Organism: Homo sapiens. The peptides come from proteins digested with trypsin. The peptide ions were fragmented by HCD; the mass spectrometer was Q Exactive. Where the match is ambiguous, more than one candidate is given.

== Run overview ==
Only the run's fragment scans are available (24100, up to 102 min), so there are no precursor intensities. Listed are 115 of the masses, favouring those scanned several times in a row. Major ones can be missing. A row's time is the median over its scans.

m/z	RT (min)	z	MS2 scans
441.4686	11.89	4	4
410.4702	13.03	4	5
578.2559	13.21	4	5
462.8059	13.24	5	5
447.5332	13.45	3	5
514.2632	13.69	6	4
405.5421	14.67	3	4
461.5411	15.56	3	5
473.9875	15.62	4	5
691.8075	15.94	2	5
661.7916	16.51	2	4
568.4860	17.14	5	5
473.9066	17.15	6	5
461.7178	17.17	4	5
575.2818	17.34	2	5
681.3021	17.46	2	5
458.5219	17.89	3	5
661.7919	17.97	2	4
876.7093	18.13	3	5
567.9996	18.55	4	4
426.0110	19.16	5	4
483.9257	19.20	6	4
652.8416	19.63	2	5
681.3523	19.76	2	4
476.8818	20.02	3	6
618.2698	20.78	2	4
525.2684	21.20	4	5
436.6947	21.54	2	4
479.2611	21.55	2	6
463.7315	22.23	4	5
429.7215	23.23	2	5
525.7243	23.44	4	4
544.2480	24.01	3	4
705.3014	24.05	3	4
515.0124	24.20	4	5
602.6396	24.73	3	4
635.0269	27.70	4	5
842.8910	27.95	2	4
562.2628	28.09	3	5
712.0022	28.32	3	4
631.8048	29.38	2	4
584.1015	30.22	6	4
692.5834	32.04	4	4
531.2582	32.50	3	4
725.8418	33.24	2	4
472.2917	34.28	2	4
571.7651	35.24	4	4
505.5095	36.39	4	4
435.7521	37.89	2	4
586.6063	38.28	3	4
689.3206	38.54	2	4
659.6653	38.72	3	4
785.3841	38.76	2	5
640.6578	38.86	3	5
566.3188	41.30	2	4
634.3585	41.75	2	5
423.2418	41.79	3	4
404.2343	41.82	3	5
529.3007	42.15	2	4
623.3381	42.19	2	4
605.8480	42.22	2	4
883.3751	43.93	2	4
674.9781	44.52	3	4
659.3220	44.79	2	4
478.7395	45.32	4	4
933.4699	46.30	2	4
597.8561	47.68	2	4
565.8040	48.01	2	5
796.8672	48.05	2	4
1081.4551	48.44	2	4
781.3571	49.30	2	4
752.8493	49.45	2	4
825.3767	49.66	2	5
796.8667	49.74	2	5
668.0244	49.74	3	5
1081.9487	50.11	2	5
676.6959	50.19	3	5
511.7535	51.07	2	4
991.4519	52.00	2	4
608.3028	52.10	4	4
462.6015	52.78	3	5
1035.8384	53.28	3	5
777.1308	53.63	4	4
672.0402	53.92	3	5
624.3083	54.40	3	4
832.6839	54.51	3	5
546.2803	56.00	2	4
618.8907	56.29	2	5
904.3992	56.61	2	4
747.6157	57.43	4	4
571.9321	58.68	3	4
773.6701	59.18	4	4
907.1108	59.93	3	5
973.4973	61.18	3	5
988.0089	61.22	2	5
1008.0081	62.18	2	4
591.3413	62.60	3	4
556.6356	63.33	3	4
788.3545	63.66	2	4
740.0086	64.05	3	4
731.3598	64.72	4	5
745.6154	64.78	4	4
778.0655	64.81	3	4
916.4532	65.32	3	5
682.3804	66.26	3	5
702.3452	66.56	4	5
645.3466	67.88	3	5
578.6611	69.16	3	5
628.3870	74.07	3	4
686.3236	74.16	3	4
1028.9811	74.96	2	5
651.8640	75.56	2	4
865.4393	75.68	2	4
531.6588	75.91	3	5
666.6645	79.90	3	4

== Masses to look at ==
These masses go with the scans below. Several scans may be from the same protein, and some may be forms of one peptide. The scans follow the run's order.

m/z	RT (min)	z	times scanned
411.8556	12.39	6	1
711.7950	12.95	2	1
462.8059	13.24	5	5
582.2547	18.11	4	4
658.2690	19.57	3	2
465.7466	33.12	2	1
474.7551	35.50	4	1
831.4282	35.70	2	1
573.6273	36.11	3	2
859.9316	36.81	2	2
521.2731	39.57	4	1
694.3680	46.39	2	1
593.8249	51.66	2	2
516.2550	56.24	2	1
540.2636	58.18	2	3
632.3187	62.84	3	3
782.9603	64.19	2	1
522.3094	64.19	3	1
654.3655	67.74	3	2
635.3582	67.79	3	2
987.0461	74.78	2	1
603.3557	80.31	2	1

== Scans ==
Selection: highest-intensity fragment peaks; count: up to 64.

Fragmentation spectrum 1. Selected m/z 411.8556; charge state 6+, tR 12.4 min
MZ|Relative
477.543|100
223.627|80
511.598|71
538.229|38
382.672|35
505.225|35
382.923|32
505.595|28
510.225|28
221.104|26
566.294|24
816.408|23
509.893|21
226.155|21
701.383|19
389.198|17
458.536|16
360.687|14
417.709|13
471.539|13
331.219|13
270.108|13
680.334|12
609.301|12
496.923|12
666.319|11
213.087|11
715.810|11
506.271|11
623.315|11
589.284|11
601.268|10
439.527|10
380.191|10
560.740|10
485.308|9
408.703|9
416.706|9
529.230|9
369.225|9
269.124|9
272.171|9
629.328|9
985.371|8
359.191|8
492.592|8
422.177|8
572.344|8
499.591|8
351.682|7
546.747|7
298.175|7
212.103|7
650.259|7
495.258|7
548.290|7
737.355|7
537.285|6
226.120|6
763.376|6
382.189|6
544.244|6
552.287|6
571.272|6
First choice: [Carbamidomethyl]-APKPDGPGGGPGGSHMGGNYGDDRR
Certainty: 30%
Lower-ranked matches: another sequence or form (70%)
Protein: RNA-binding protein FUS (FUS, P35637), if the peptide is right
Assignments: 212.103 -> internal-GPG | 223.627 -> y3^2 | 226.120 -> b2 | 269.124 -> internal-GPGG | 270.108 -> internal-PDG | 331.219 -> y2 | 351.682 -> b7-18^2 | 360.687 -> b7^2 | 380.191 -> b8-18^2 | 382.672 -> y6-17^2 | 389.198 -> b8^2 | 408.703 -> b9-18^2 | 417.709 -> b9^2 | 495.258 -> internal-PKPDG | 505.225 -> y9^2 | 544.244 -> y4-17 | 566.294 -> b5 | 601.268 -> y5-17 | 623.315 -> b6

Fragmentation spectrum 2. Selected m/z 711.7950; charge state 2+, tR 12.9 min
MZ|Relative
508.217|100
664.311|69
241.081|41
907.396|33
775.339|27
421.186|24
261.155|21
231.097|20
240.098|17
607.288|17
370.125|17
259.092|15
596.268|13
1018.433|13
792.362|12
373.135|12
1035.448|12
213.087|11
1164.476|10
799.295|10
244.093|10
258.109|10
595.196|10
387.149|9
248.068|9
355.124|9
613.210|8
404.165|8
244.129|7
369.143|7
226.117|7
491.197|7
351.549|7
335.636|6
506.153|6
First choice: EEEQDQGVSC[Carbamidomethyl]NK
Certainty: 99%
Protein: AT-rich interactive domain-containing protein 1A (ARID1A, O14497)
Assignments: 231.097 -> a2 | 240.098 -> internal-EQ-18 | 241.081 -> b2-18 | 244.093 -> internal-QD | 244.129 -> y2-17 | 248.068 -> internal-SC[Carbamidomethyl] | 258.109 -> internal-EQ | 259.092 -> b2 | 261.155 -> y2 | 355.124 -> internal-EQD-18 | 369.143 -> internal-EEQ-18 | 370.125 -> b3-18 | 373.135 -> internal-EQD | 387.149 -> internal-EEQ | 404.165 -> y3-17 | 421.186 -> y3 | 491.197 -> y4-17 | 508.217 -> y4 | 607.288 -> y5 | 613.210 -> b5-18 | 664.311 -> y6 | 775.339 -> y7-17 | 792.362 -> y7 | 907.396 -> y8 | 1018.433 -> y9-17 | 1035.448 -> y9 | 1164.476 -> y10

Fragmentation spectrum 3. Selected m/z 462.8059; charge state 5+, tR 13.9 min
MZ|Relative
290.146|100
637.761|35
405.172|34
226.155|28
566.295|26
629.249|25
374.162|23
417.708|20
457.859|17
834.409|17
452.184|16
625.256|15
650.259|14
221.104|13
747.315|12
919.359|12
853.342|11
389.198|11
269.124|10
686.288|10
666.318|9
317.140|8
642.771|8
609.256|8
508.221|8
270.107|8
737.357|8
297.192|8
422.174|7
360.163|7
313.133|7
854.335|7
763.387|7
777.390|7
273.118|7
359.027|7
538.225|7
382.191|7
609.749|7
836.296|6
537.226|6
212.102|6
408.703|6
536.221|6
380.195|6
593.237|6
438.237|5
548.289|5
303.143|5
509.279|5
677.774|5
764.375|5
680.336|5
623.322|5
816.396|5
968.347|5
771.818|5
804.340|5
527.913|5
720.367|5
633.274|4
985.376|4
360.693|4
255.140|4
First choice: none found

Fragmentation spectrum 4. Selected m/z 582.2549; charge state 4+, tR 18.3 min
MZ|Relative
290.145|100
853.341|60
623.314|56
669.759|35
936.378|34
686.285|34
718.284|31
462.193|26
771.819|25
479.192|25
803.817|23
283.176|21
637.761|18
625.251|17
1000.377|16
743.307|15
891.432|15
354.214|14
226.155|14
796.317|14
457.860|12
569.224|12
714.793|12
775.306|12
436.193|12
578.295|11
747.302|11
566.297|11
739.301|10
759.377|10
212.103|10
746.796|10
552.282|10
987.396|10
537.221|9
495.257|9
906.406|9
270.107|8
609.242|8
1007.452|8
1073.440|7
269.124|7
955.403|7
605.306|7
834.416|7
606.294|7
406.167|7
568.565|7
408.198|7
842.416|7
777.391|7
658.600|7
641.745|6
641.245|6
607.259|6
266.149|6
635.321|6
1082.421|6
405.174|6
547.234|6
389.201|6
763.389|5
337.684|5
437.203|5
First choice: [Carbamidomethyl]-APKPDGPGGGPGGSHM[Oxidation]GGNYGDDR
Certainty: 70%
Lower-ranked matches: another sequence or form (30%)
Protein: RNA-binding protein FUS (FUS, P35637), if the peptide is right
Assignments: 212.103 -> internal-GPG | 226.155 -> internal-PK | 269.124 -> internal-GPGG | 270.107 -> internal-PDG | 290.145 -> y2 | 354.214 -> b3 | 389.201 -> b8^2 | 405.174 -> y3 | 436.193 -> internal-PGGSH | 462.193 -> y4 | 479.192 -> y14^3 | 495.257 -> internal-PKPDG | 537.221 -> y10-64^2 | 566.297 -> b5 | 568.565 -> y18^3 | 569.224 -> y10^2 | 605.306 -> b6-18 | 623.314 -> b6 | 625.251 -> y5 | 637.761 -> y13-64^2 | 641.245 -> y12^2 | 641.745 -> y12^2 iso1 | 669.759 -> y13^2 | 686.285 -> y14-64^2 | 714.793 -> y15-64^2 | 718.284 -> y14^2 | 739.301 -> y6 | 743.307 -> y16-64^2 | 746.796 -> y15^2 | 747.302 -> y15^2 iso1 | 759.377 -> b8-18 | 771.819 -> y17-64^2 | 775.306 -> y16^2 | 777.391 -> b8 | 796.317 -> y7 | 803.817 -> y17^2 | 834.416 -> b9 | 853.341 -> y8 | 891.432 -> b10 | 936.378 -> y9-64 | 1000.377 -> y9 | 1073.440 -> y10-64

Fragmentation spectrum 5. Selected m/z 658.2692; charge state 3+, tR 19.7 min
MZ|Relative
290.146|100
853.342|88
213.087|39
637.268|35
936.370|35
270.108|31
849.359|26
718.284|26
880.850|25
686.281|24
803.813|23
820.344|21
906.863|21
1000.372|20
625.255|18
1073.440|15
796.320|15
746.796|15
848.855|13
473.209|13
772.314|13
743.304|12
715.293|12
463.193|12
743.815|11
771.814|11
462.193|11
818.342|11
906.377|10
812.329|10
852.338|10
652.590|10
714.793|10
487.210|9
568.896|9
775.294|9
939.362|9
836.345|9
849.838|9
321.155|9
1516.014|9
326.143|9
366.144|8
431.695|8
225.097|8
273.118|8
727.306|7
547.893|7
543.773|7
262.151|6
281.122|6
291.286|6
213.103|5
First choice: PDGPGGGPGGSHM[Oxidation]GGNYGDDR
Certainty: 99%
Protein: RNA-binding protein FUS (FUS, P35637)
Assignments: 213.087 -> b2 | 225.097 -> internal-SH | 270.108 -> b3 | 273.118 -> y2-17 | 290.146 -> y2 | 462.193 -> y4 | 463.193 -> b6-18 | 487.210 -> b12^2 | 625.255 -> y5 | 652.590 -> parent-17^3 | 686.281 -> y14-64^2 | 714.793 -> y15-64^2 | 715.293 -> y15-64^2 iso1 | 718.284 -> y14^2 | 746.796 -> y15^2 | 771.814 -> y17-64^2 | 772.314 -> y17-64^2 iso1 | 796.320 -> y7 | 803.813 -> y17^2 | 818.342 -> b11-18 | 820.344 -> y18-64^2 | 836.345 -> b11 | 848.855 -> y19-64^2 | 849.359 -> y19-64^2 iso1 | 852.338 -> y18^2 | 853.342 -> y8 | 880.850 -> y19^2 | 1000.372 -> y9 | 1073.440 -> y10-64

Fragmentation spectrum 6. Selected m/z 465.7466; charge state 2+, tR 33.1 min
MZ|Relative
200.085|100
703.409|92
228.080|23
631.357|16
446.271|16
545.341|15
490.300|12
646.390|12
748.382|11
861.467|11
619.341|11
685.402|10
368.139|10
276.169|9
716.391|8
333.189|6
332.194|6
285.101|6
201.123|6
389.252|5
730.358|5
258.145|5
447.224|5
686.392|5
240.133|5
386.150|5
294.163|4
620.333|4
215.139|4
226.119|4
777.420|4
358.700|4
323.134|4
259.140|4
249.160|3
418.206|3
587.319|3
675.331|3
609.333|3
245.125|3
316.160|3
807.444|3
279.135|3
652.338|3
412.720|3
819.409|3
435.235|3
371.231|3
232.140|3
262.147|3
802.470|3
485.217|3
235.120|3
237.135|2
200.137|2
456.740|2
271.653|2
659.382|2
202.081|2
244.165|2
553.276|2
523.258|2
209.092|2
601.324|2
First choice: no confident match

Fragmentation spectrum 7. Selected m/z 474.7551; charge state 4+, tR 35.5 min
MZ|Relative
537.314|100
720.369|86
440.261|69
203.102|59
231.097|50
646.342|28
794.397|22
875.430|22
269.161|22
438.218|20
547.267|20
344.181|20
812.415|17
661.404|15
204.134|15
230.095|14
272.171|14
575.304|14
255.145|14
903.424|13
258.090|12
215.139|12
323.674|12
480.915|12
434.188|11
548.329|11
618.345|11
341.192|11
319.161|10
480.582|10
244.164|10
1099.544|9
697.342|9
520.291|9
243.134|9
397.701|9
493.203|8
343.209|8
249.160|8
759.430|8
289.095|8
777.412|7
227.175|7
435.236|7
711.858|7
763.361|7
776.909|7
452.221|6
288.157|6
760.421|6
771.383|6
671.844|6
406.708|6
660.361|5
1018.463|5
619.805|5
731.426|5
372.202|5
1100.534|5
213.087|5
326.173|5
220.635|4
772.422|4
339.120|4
First choice: TELLPSRPHAPC[Carbamidomethyl]PPAPR
Certainty: 99%
Protein: AT-rich interactive domain-containing protein 1A (ARID1A, O14497)
Assignments: 203.102 -> a2 | 213.087 -> b2-18 | 215.139 -> internal-EL-28 | 220.635 -> y4^2 | 227.175 -> internal-LL | 230.095 -> internal-PC[Carbamidomethyl]-28 | 231.097 -> b2 | 243.134 -> internal-EL | 255.145 -> y2-17 | 258.090 -> internal-PC[Carbamidomethyl] | 269.161 -> y5^2 | 272.171 -> y2 | 326.173 -> b3-18 | 341.192 -> internal-PSR | 343.209 -> y3 | 344.181 -> b3 | 397.701 -> y7^2 | 440.261 -> y4 | 480.582 -> y13^3 | 480.915 -> y13^3 iso1 | 520.291 -> y5-17 | 537.314 -> y5 | 575.304 -> internal-PSRPH | 646.342 -> internal-PSRPHA | 671.844 -> y12^2 | 697.342 -> y6 | 711.858 -> y13-17^2 | 720.369 -> y13^2 | 776.909 -> y14^2 | 777.412 -> y14^2 iso1 | 794.397 -> y7 | 1099.544 -> y10

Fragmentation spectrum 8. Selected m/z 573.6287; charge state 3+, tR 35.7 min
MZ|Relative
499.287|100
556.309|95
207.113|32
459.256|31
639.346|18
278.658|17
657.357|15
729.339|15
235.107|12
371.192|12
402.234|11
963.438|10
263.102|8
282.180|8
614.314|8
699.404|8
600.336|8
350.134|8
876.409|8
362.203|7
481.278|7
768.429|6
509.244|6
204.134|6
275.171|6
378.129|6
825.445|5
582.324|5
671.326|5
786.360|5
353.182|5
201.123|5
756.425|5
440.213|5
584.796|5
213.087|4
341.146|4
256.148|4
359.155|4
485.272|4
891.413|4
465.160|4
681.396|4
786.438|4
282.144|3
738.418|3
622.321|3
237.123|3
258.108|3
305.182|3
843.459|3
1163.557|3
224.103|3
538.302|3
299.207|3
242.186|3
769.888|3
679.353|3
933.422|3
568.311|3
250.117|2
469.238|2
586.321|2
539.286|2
First choice: [Carbamidomethyl]-LKGEATVSFDDPPSAK
Certainty: 55%
Lower-ranked matches: LKGE[Carbamidomethyl]ATVSFDDPPSAK (15%); LK[Carbamidomethyl]GEATVSFDDPPSAK (5%); another sequence or form (25%)
Protein: RNA-binding protein FUS (FUS, P35637), if the peptide is right
Assignments (top candidate): 201.123 -> y2-17 | 207.113 -> internal-SF-28 | 213.087 -> internal-DP | 235.107 -> internal-SF | 258.108 -> internal-GEA | 263.102 -> internal-FD | 278.658 -> b5^2 | 282.144 -> internal-PPS | 282.180 -> b2-17 | 299.207 -> b2 | 305.182 -> y3 | 350.134 -> internal-SFD | 353.182 -> internal-PPSA | 359.155 -> internal-GEAT | 378.129 -> internal-FDD | 402.234 -> y4 | 465.160 -> internal-SFDD | 481.278 -> y5-18 | 485.272 -> b4 | 499.287 -> y5 | 538.302 -> b5-18 | 539.286 -> b5-17 | 556.309 -> b5 | 614.314 -> y6 | 639.346 -> b6-18 | 657.357 -> b6 | 729.339 -> y7 | 738.418 -> b7-18 | 756.425 -> b7 | 825.445 -> b8-18 | 843.459 -> b8 | 876.409 -> y8 | 963.438 -> y9 | 1163.557 -> y11

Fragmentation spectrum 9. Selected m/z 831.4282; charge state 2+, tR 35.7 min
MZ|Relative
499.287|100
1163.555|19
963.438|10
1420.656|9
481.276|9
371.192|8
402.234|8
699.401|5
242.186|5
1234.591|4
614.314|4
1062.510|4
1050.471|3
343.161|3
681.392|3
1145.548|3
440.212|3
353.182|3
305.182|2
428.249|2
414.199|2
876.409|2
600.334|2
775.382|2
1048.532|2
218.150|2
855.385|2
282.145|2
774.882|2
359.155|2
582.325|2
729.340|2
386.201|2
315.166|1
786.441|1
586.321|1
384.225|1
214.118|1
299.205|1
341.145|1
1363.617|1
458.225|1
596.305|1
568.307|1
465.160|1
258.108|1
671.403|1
First choice: LKGEATVSFDDPPSAK
Certainty: 99%
Protein: RNA-binding protein FUS (FUS, P35637)
Assignments: 218.150 -> y2 | 242.186 -> b2 | 258.108 -> internal-GEA | 282.145 -> internal-PPS | 299.205 -> b3 | 305.182 -> y3 | 315.166 -> internal-KGE | 353.182 -> internal-PPSA | 359.155 -> internal-GEAT | 384.225 -> y4-18 | 386.201 -> internal-KGEA | 402.234 -> y4 | 428.249 -> b4 | 465.160 -> internal-SFDD | 481.276 -> b5-18 | 499.287 -> b5 | 582.325 -> b6-18 | 596.305 -> y6-18 | 600.334 -> b6 | 614.314 -> y6 | 671.403 -> a7 | 681.392 -> b7-18 | 699.401 -> b7 | 729.340 -> y7 | 774.882 -> y15^2 | 775.382 -> y15^2 iso1 | 786.441 -> b8 | 876.409 -> y8 | 963.438 -> y9 | 1048.532 -> b10 | 1062.510 -> y10 | 1145.548 -> b11-18 | 1163.555 -> b11 | 1234.591 -> y12 | 1420.656 -> y14

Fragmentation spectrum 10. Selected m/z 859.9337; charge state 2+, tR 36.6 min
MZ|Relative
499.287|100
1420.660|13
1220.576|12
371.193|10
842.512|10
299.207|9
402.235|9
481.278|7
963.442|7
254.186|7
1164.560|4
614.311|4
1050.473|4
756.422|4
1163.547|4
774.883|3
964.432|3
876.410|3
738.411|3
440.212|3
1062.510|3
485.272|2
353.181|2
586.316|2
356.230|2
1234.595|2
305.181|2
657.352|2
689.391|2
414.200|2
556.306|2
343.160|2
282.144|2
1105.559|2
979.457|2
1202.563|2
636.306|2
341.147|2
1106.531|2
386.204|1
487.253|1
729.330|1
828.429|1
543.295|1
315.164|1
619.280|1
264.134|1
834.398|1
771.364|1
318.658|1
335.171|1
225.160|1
Relative to scan 9, this peptide measures about 57.01 Da heavier. Recurring here: scan 9's y4, y6, y8, y9, y10, y12, y14 and y15^2. Shifted by that mass: that scan's b4 to 485.272, b5 to 556.306, b6 to 657.352, b7 to 756.422, b10 to 1105.559.
First choice: [Carbamidomethyl]-LKGEATVSFDDPPSAK
Certainty: 80%
Lower-ranked matches: LK[Carbamidomethyl]GEATVSFDDPPSAK (5%); another sequence or form (15%)
Protein: RNA-binding protein FUS (FUS, P35637)
Assignments (top candidate): 264.134 -> internal-PPS-18 | 282.144 -> internal-PPS | 299.207 -> b2 | 305.181 -> y3 | 315.164 -> internal-KGE | 353.181 -> internal-PPSA | 356.230 -> b3 | 386.204 -> internal-KGEA | 402.235 -> y4 | 481.278 -> y5-18 | 485.272 -> b4 | 487.253 -> b9-17^2 | 499.287 -> y5 | 556.306 -> b5 | 614.311 -> y6 | 657.352 -> b6 | 738.411 -> b7-18 | 756.422 -> b7 | 774.883 -> y15^2 | 876.410 -> y8 | 963.442 -> y9 | 1062.510 -> y10 | 1105.559 -> b10 | 1163.547 -> y11 | 1164.560 -> y11 iso1 | 1202.563 -> b11-18 | 1220.576 -> b11 | 1234.595 -> y12 | 1420.660 -> y14

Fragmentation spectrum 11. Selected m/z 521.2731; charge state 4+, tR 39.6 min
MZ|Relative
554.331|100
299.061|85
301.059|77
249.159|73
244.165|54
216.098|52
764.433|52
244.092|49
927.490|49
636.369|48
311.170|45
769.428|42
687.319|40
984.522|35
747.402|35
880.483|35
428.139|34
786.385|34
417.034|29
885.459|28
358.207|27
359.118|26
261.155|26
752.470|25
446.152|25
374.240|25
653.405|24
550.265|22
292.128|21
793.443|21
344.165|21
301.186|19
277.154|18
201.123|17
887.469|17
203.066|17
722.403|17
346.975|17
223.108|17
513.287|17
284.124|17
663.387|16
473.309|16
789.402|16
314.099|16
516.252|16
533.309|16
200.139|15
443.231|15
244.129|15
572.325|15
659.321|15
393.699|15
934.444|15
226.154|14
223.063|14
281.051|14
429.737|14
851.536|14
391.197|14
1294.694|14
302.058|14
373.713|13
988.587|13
First choice: [Carbamidomethyl]-GEDSVPDTVHHVVVPVNPK
Certainty: 65%
Lower-ranked matches: GE[Carbamidomethyl]DSVPDTVHHVVVPVNPK (20%); another sequence or form (15%)
Protein: ATP-dependent RNA helicase DDX1 (DDX1, Q92499)
Assignments (top candidate): 216.098 -> a2 | 226.154 -> y2-18 | 244.092 -> b2 | 244.165 -> y2 | 311.170 -> internal-PVN | 358.207 -> y3 | 359.118 -> b3 | 428.139 -> b4-18 | 446.152 -> b4 | 513.287 -> y14^3 | 550.265 -> internal-PDTVH | 554.331 -> y5 | 636.369 -> y6-17 | 653.405 -> y6 | 663.387 -> y12^2 | 687.319 -> internal-PDTVHH | 752.470 -> y7 | 769.428 -> y14^2 | 851.536 -> y8 | 984.522 -> y18^2 | 988.587 -> y9

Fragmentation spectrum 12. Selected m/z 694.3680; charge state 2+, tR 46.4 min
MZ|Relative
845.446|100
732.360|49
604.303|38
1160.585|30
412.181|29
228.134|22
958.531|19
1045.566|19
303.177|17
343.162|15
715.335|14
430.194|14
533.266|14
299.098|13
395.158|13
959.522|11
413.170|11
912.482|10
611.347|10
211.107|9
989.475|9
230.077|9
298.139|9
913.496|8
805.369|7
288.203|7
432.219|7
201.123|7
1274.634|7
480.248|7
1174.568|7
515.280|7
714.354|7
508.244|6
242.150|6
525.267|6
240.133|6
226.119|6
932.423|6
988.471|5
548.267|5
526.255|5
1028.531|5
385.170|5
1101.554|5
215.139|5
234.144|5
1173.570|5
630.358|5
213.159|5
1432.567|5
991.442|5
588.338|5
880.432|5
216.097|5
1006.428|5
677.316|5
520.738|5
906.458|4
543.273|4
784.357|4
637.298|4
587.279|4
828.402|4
First choice: LNDSILQATEQR
Certainty: 99%
Protein: Desmoplakin (DSP, P15924)
Assignments: 201.123 -> internal-SI | 211.107 -> b2-17 | 228.134 -> b2 | 230.077 -> internal-ND | 242.150 -> internal-LQ | 303.177 -> y2 | 343.162 -> b3 | 412.181 -> b4-18 | 413.170 -> b4-17 | 430.194 -> b4 | 432.219 -> y3 | 515.280 -> a5 | 525.267 -> b5-18 | 526.255 -> b5-17 | 533.266 -> y4 | 543.273 -> b5 | 587.279 -> y5-17 | 604.303 -> y5 | 714.354 -> y6-18 | 715.335 -> y6-17 | 732.360 -> y6 | 845.446 -> y7 | 958.531 -> y8 | 1028.531 -> y9-17 | 1045.566 -> y9 | 1160.585 -> y10 | 1274.634 -> y11

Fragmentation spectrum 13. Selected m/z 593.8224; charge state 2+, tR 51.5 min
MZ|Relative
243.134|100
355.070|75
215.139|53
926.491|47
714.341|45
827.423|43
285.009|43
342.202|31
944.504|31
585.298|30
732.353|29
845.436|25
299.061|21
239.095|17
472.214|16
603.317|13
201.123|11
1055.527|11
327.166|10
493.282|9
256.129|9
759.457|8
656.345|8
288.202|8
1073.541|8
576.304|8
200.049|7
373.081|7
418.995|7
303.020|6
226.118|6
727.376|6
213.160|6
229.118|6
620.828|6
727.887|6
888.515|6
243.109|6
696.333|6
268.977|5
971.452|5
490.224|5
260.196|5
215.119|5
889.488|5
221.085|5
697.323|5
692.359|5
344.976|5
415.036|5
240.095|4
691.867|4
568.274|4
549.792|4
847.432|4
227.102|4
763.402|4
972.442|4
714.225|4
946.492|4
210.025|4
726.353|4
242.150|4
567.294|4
First choice: IEVLEE[Carbamidomethyl]ELR
Certainty: 40%
Lower-ranked matches: IEVLEEE[Carbamidomethyl]LR (35%); another sequence or form (25%)
Protein: Desmoplakin (DSP, P15924), if the peptide is right
Assignments (top candidate): 201.123 -> internal-EV-28 | 213.160 -> internal-VL | 215.139 -> a2 | 229.118 -> internal-EV | 243.134 -> b2 | 288.202 -> y2 | 342.202 -> b3 | 585.298 -> y4-18 | 714.341 -> y5-18 | 732.353 -> y5 | 827.423 -> y6-18 | 845.436 -> y6 | 926.491 -> y7-18 | 944.504 -> y7 | 1055.527 -> y8-18 | 1073.541 -> y8

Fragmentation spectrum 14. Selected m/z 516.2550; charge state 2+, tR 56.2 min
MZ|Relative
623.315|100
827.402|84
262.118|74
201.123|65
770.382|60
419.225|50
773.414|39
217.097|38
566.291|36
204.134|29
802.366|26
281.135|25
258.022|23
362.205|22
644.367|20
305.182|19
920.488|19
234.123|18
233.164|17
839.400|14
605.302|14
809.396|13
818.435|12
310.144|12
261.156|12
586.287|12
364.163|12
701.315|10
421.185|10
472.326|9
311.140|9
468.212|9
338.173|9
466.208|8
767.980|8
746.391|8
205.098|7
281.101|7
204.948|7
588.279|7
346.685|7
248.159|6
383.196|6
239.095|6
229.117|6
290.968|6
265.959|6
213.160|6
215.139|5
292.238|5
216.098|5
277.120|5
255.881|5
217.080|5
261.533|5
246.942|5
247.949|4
First choice: [Carbamidomethyl]-FGFGFGGTGK
Certainty: 90%
Protein: ATP-dependent RNA helicase DDX1 (DDX1, Q92499)
Assignments: 204.134 -> y2 | 205.098 -> b1 | 216.098 -> internal-GGT | 234.123 -> a2 | 262.118 -> b2 | 305.182 -> y3 | 362.205 -> y4 | 419.225 -> y5 | 466.208 -> b4 | 566.291 -> y6 | 605.302 -> y7-18 | 623.315 -> y7 | 770.382 -> y8 | 809.396 -> y9-18 | 827.402 -> y9

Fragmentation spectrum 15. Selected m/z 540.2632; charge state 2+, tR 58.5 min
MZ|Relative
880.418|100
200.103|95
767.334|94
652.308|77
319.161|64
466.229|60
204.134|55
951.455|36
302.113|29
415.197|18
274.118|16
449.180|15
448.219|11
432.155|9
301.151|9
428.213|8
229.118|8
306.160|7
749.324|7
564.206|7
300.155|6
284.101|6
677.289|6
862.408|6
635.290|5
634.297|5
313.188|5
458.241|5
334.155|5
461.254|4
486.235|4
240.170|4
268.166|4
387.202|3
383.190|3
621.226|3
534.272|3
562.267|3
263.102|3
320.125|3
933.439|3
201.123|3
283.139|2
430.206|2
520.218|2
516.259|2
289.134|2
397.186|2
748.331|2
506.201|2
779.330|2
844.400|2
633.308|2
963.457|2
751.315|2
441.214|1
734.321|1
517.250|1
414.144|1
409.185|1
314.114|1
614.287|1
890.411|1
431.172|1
First choice: [Carbamidomethyl]-AAIDWFDGK
Certainty: 90%
Protein: RNA-binding protein FUS (FUS, P35637) (or a close relative)
Assignments: 200.103 -> b2 | 201.123 -> internal-ID-28 | 204.134 -> y2 | 229.118 -> internal-ID | 263.102 -> internal-FD | 274.118 -> internal-DW-28 | 300.155 -> internal-AID | 301.151 -> y3-18 | 302.113 -> internal-DW | 306.160 -> internal-WF-28 | 313.188 -> b3 | 319.161 -> y3 | 320.125 -> internal-FDG | 334.155 -> internal-WF | 415.197 -> internal-IDW | 428.213 -> b4 | 448.219 -> y4-18 | 449.180 -> internal-DWF | 466.229 -> y4 | 486.235 -> internal-AIDW | 506.201 -> internal-WFDG | 562.267 -> internal-IDWF | 564.206 -> internal-DWFD | 614.287 -> b5 | 634.297 -> y5-18 | 652.308 -> y5 | 749.324 -> y6-18 | 767.334 -> y6 | 862.408 -> y7-18 | 880.418 -> y7 | 933.439 -> y8-18 | 951.455 -> y8

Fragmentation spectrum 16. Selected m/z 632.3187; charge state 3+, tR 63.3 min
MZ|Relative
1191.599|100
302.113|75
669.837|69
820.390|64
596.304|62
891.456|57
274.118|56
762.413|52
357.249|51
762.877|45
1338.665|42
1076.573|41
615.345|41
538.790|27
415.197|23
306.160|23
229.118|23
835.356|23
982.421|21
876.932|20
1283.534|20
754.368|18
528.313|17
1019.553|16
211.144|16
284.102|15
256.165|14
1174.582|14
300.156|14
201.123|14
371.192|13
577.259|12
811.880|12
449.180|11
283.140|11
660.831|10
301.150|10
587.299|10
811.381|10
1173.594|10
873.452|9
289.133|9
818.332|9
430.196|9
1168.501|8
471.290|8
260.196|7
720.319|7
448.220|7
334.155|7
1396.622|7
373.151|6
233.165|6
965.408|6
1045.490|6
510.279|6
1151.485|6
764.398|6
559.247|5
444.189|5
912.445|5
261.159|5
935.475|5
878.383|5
First choice: AAIDWFDGKEFSGNPIK
Certainty: 99%
Protein: RNA-binding protein FUS (FUS, P35637)
Assignments: 201.123 -> internal-ID-28 | 211.144 -> internal-PI | 229.118 -> internal-ID | 256.165 -> b3 | 260.196 -> y2 | 274.118 -> internal-DW-28 | 300.156 -> internal-AID | 301.150 -> internal-DGK | 302.113 -> internal-DW | 306.160 -> internal-WF-28 | 334.155 -> internal-WF | 357.249 -> y3 | 371.192 -> b4 | 415.197 -> internal-IDW | 430.196 -> internal-DGKE | 448.220 -> internal-FDGK | 449.180 -> internal-DWF | 471.290 -> y4 | 510.279 -> y9^2 | 528.313 -> y5 | 538.790 -> y10^2 | 587.299 -> y11-18^2 | 596.304 -> y11^2 | 615.345 -> y6 | 660.831 -> y12-18^2 | 669.837 -> y12^2 | 754.368 -> y13-17^2 | 762.413 -> y7 | 762.877 -> y13^2 | 811.381 -> y14-18^2 | 811.880 -> y14-17^2 | 820.390 -> y14^2 | 873.452 -> y8-18 | 876.932 -> y15^2 | 891.456 -> y8 | 912.445 -> y16^2 | 1019.553 -> y9 | 1076.573 -> y10 | 1173.594 -> y11-18 | 1174.582 -> y11-17 | 1191.599 -> y11 | 1338.665 -> y12

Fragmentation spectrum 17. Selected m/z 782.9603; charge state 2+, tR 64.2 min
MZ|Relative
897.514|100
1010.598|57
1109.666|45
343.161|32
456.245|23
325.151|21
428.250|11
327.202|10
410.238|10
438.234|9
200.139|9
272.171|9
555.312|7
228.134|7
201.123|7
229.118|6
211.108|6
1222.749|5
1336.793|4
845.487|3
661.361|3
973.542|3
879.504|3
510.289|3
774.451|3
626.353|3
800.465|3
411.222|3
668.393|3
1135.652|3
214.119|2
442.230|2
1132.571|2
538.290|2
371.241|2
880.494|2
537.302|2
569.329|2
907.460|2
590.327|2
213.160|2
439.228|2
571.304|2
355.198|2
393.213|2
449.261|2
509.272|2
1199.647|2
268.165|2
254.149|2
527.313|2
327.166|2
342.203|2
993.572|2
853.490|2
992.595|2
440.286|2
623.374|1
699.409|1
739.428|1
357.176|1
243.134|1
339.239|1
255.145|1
First choice: EVNIVLPTQSIVPR
Certainty: 99%
Protein: Nitric oxide-associated protein 1 (NOA1, Q8NC60)
Assignments: 200.139 -> internal-NI-28 | 201.123 -> a2 | 211.108 -> b2-18 | 213.160 -> internal-IV | 214.119 -> internal-VN | 228.134 -> internal-NI | 229.118 -> b2 | 255.145 -> y2-17 | 272.171 -> y2 | 325.151 -> b3-18 | 327.166 -> internal-PTQ | 327.202 -> internal-VNI | 343.161 -> b3 | 371.241 -> y3 | 428.250 -> a4 | 438.234 -> b4-18 | 440.286 -> internal-NIVL | 449.261 -> y8^2 | 456.245 -> b4 | 537.302 -> b5-18 | 538.290 -> b5-17 | 555.312 -> b5 | 626.353 -> internal-PTQSIV | 668.393 -> b6 | 699.409 -> y6 | 800.465 -> y7 | 879.504 -> y8-18 | 880.494 -> y8-17 | 897.514 -> y8 | 992.595 -> y9-18 | 993.572 -> y9-17 | 1010.598 -> y9 | 1109.666 -> y10 | 1222.749 -> y11 | 1336.793 -> y12

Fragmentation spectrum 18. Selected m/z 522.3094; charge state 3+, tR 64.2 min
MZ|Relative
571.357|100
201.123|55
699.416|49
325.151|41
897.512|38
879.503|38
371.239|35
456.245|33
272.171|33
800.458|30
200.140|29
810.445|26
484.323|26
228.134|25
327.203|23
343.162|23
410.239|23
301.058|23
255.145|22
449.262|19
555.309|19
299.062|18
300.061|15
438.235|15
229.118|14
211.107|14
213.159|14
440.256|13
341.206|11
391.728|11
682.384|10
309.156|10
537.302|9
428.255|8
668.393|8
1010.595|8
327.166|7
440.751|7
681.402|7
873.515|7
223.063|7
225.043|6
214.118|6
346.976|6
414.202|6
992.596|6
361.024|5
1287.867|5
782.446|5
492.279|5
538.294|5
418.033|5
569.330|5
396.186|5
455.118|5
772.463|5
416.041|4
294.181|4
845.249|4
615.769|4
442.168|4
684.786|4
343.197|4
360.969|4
The same neutral mass as scan 17, in a different charge state and at about the same time. Recurring here: scan 17's b6, y2, y3, y6, y7, y8, y8^2 and y9.
First choice: EVNIVLPTQSIVPR
Certainty: 99%
Protein: Nitric oxide-associated protein 1 (NOA1, Q8NC60)
Assignments: 200.140 -> internal-NI-28 | 201.123 -> a2 | 211.107 -> b2-18 | 213.159 -> internal-IV | 214.118 -> internal-VN | 228.134 -> internal-NI | 229.118 -> b2 | 255.145 -> y2-17 | 272.171 -> y2 | 309.156 -> internal-PTQ-18 | 325.151 -> b3-18 | 327.166 -> internal-PTQ | 327.203 -> internal-VNI | 341.206 -> y6-18^2 | 343.162 -> b3 | 371.239 -> y3 | 391.728 -> y7-18^2 | 438.235 -> b4-18 | 440.256 -> y8-18^2 | 440.751 -> y8-17^2 | 449.262 -> y8^2 | 456.245 -> b4 | 484.323 -> y4 | 537.302 -> b5-18 | 538.294 -> b5-17 | 555.309 -> b5 | 571.357 -> y5 | 668.393 -> b6 | 681.402 -> y6-18 | 682.384 -> y6-17 | 699.416 -> y6 | 782.446 -> y7-18 | 800.458 -> y7 | 879.503 -> y8-18 | 897.512 -> y8 | 992.596 -> y9-18 | 1010.595 -> y9

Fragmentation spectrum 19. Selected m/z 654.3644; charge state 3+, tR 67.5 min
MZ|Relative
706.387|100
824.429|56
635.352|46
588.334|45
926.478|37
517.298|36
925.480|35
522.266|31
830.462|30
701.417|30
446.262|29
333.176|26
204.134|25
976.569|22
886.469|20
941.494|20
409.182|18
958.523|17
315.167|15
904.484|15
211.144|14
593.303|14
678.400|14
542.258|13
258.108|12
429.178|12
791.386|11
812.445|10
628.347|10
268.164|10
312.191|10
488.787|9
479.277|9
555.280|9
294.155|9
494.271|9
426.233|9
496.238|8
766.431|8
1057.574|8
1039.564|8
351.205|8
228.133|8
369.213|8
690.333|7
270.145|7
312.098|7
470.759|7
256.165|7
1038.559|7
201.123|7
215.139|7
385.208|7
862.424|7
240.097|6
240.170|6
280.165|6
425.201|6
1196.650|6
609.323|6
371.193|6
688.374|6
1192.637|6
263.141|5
First choice: GHVDILAPTVQELAALE[Carbamidomethyl]K
Certainty: 45%
Lower-ranked matches: GHVDILAPTVQELAALEK[Carbamidomethyl] (30%); another sequence or form (25%)
Protein: ATP-dependent RNA helicase DDX1 (DDX1, Q92499), if the peptide is right
Assignments (top candidate): 201.123 -> internal-TV | 228.133 -> internal-VQ | 240.097 -> internal-QE-18 | 256.165 -> internal-LAA | 258.108 -> internal-QE | 270.145 -> internal-APT | 294.155 -> b3 | 315.167 -> y2-18 | 333.176 -> y2 | 369.213 -> internal-APTV | 371.193 -> internal-QEL | 385.208 -> internal-ELAA | 409.182 -> b4 | 426.233 -> internal-PTVQ | 446.262 -> y3 | 470.759 -> y8-18^2 | 494.271 -> a5 | 517.298 -> y4 | 522.266 -> b5 | 555.280 -> internal-PTVQE | 588.334 -> y5 | 628.347 -> y11^2 | 635.352 -> b6 | 688.374 -> b7-18 | 701.417 -> y6 | 706.387 -> b7 | 812.445 -> y7-18 | 830.462 -> y7 | 886.469 -> b9-18 | 904.484 -> b9 | 941.494 -> y8-17 | 958.523 -> y8

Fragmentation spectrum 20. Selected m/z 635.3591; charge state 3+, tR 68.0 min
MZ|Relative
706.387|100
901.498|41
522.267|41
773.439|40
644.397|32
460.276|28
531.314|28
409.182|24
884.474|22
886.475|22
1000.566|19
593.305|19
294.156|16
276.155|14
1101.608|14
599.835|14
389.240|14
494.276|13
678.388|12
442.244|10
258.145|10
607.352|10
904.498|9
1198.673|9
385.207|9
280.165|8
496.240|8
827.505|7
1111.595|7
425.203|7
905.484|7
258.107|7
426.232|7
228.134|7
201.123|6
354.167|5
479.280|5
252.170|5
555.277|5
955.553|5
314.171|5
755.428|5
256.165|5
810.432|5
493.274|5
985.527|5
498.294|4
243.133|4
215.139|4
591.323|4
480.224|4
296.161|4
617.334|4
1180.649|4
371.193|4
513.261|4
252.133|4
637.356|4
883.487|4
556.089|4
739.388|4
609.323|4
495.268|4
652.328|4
First choice: GHVDILAPTVQELAALEK
Certainty: 99%
Protein: ATP-dependent RNA helicase DDX1 (DDX1, Q92499)
Assignments: 201.123 -> internal-TV | 215.139 -> internal-EL-28 | 228.134 -> internal-VQ | 243.133 -> internal-EL | 256.165 -> internal-LAA | 258.107 -> internal-QE | 258.145 -> y2-18 | 276.155 -> y2 | 294.156 -> b3 | 296.161 -> internal-ELA-18 | 314.171 -> internal-ELA | 371.193 -> internal-QEL | 385.207 -> internal-ELAA | 389.240 -> y3 | 409.182 -> b4 | 426.232 -> internal-PTVQ | 442.244 -> y8-18^2 | 460.276 -> y4 | 493.274 -> b10-18^2 | 522.267 -> b5 | 531.314 -> y5 | 555.277 -> internal-PTVQE | 591.323 -> y11-17^2 | 599.835 -> y11^2 | 617.334 -> b6-18 | 644.397 -> y6 | 678.388 -> a7 | 706.387 -> b7 | 755.428 -> y7-18 | 773.439 -> y7 | 883.487 -> y8-18 | 884.474 -> y8-17 | 886.475 -> b9-18 | 901.498 -> y8 | 1000.566 -> y9 | 1101.608 -> y10 | 1180.649 -> y11-18 | 1198.673 -> y11

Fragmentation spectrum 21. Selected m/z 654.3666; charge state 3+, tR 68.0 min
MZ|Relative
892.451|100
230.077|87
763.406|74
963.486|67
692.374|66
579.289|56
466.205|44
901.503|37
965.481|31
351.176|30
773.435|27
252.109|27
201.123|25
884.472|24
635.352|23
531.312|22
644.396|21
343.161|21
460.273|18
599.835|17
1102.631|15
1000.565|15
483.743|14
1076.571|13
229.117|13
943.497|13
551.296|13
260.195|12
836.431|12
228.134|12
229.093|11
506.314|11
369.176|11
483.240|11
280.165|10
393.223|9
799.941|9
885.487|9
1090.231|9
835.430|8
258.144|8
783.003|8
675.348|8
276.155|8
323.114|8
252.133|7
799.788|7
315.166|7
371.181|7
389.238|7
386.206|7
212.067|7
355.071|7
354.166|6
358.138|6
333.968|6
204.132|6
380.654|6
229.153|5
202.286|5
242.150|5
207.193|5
Against scan 20, the neutral mass is about 57.02 Da heavier. Recurring here: scan 20's y3, y4, y5, y6, y7, y8, y9 and y11^2. Moved by the same mass: that scan's b3 to 351.176, b4 to 466.205, b5 to 579.289, b7 to 763.406.
First choice: [Carbamidomethyl]-GHVDILAPTVQELAALEK
Certainty: 65%
Lower-ranked matches: GH[Carbamidomethyl]VDILAPTVQELAALEK (10%); another sequence or form (25%)
Protein: ATP-dependent RNA helicase DDX1 (DDX1, Q92499), if the peptide is right
Assignments (top candidate): 201.123 -> internal-TV | 228.134 -> internal-VQ | 229.117 -> internal-DI | 252.109 -> b2 | 258.144 -> y2-18 | 276.155 -> y2 | 351.176 -> b3 | 389.238 -> y3 | 460.273 -> y4 | 466.205 -> b4 | 531.312 -> y5 | 551.296 -> a5 | 579.289 -> b5 | 599.835 -> y11^2 | 635.352 -> y12^2 | 644.396 -> y6 | 692.374 -> b6 | 763.406 -> b7 | 773.435 -> y7 | 884.472 -> y8-17 | 901.503 -> y8 | 943.497 -> b9-18 | 1000.565 -> y9

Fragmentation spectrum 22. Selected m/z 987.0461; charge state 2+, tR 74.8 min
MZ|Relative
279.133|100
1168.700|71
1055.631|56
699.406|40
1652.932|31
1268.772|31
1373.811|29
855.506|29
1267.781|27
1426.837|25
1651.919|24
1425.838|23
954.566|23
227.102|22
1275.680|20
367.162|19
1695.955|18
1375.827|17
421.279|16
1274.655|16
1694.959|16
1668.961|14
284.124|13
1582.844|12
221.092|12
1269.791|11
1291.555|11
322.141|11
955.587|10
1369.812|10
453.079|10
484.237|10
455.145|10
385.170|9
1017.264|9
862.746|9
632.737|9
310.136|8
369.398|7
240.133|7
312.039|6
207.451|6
First choice: GYTPEGTVLTVRPPLLPY
Certainty: 99%
Protein: Nitric oxide-associated protein 1 (NOA1, Q8NC60)
Assignments: 221.092 -> b2 | 227.102 -> internal-PE | 279.133 -> y2 | 284.124 -> internal-PEG | 322.141 -> b3 | 385.170 -> internal-TPEG | 421.279 -> internal-PPLL | 484.237 -> internal-PEGTV | 699.406 -> y6 | 855.506 -> y7 | 954.566 -> y8 | 1055.631 -> y9 | 1168.700 -> y10 | 1267.781 -> y11 | 1274.655 -> b12 | 1425.838 -> y13 | 1426.837 -> y13 iso1 | 1651.919 -> y15 | 1652.932 -> y15 iso1 | 1694.959 -> b16 | 1695.955 -> b16 iso1

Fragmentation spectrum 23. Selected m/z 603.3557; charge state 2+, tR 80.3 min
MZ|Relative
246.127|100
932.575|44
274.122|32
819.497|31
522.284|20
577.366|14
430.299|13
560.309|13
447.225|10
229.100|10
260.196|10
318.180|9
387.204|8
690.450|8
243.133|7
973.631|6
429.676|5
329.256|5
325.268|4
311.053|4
First choice: C[Carbamidomethyl]LIEIFGILK
Certainty: 99%
Protein: AT-rich interactive domain-containing protein 1A (ARID1A, O14497)
Assignments: 243.133 -> internal-IE | 246.127 -> a2 | 260.196 -> y2 | 274.122 -> b2 | 318.180 -> internal-IFG | 387.204 -> b3 | 430.299 -> y4 | 447.225 -> internal-EIFG | 577.366 -> y5 | 690.450 -> y6 | 819.497 -> y7 | 932.575 -> y8

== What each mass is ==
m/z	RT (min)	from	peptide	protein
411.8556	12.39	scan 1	[Carbamidomethyl]-APKPDGPGGGPGGSHMGGNYGDDRR (only a guess)	FUS, if the peptide is right
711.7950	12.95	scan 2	EEEQDQGVSC[Carbamidomethyl]NK	ARID1A
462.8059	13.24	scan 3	no label	-
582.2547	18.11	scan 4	[Carbamidomethyl]-APKPDGPGGGPGGSHM[Oxidation]GGNYGDDR (uncertain)	FUS, if the peptide is right
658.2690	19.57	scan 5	PDGPGGGPGGSHM[Oxidation]GGNYGDDR	FUS
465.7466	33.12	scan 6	no label	-
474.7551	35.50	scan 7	TELLPSRPHAPC[Carbamidomethyl]PPAPR	ARID1A
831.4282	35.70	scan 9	LKGEATVSFDDPPSAK	FUS
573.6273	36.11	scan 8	[Carbamidomethyl]-LKGEATVSFDDPPSAK (uncertain)	FUS, if the peptide is right
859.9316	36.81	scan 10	[Carbamidomethyl]-LKGEATVSFDDPPSAK (site uncertain)	FUS
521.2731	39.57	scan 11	[Carbamidomethyl]-GEDSVPDTVHHVVVPVNPK (site uncertain)	DDX1
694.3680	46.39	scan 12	LNDSILQATEQR	DSP
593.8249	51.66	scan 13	IEVLEE[Carbamidomethyl]ELR (only a guess)	DSP, if the peptide is right
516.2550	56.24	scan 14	[Carbamidomethyl]-FGFGFGGTGK	DDX1
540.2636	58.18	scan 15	[Carbamidomethyl]-AAIDWFDGK	FUS (or a close relative)
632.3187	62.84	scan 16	AAIDWFDGKEFSGNPIK	FUS
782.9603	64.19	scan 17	EVNIVLPTQSIVPR	NOA1
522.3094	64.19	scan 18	EVNIVLPTQSIVPR	NOA1
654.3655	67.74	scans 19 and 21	[Carbamidomethyl]-GHVDILAPTVQELAALEK (uncertain)	DDX1, if the peptide is right
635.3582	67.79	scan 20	GHVDILAPTVQELAALEK	DDX1
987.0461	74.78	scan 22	GYTPEGTVLTVRPPLLPY	NOA1
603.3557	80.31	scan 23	C[Carbamidomethyl]LIEIFGILK	ARID1A

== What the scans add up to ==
- Scans 2, 7 and 23: 3 peptides of AT-rich interactive domain-containing protein 1A (ARID1A, O14497). These scans cover residues 1723-1732, 1863-1879 and 2034-2045 of its 2285 residues.
- Scans 5, 9, 10, 15 and 16: 4 peptides of RNA-binding protein FUS (FUS, P35637). These scans cover residues 333-365 and 452-472 of its 526 residues. 1 of the peptides could also come from a close relative. Scans 1, 4 and 8 may belong here too.
- Scans 11, 14 and 20: 3 peptides of ATP-dependent RNA helicase DDX1 (DDX1, Q92499). These scans cover residues 163-172, 433-451 and 703-720 of its 740 residues. Scans 19 and 21 may belong here too.
- Scans 17, 18 and 22: 2 peptides of Nitric oxide-associated protein 1 (NOA1, Q8NC60). These scans cover residues 514-527 and 645-662 of its 698 residues.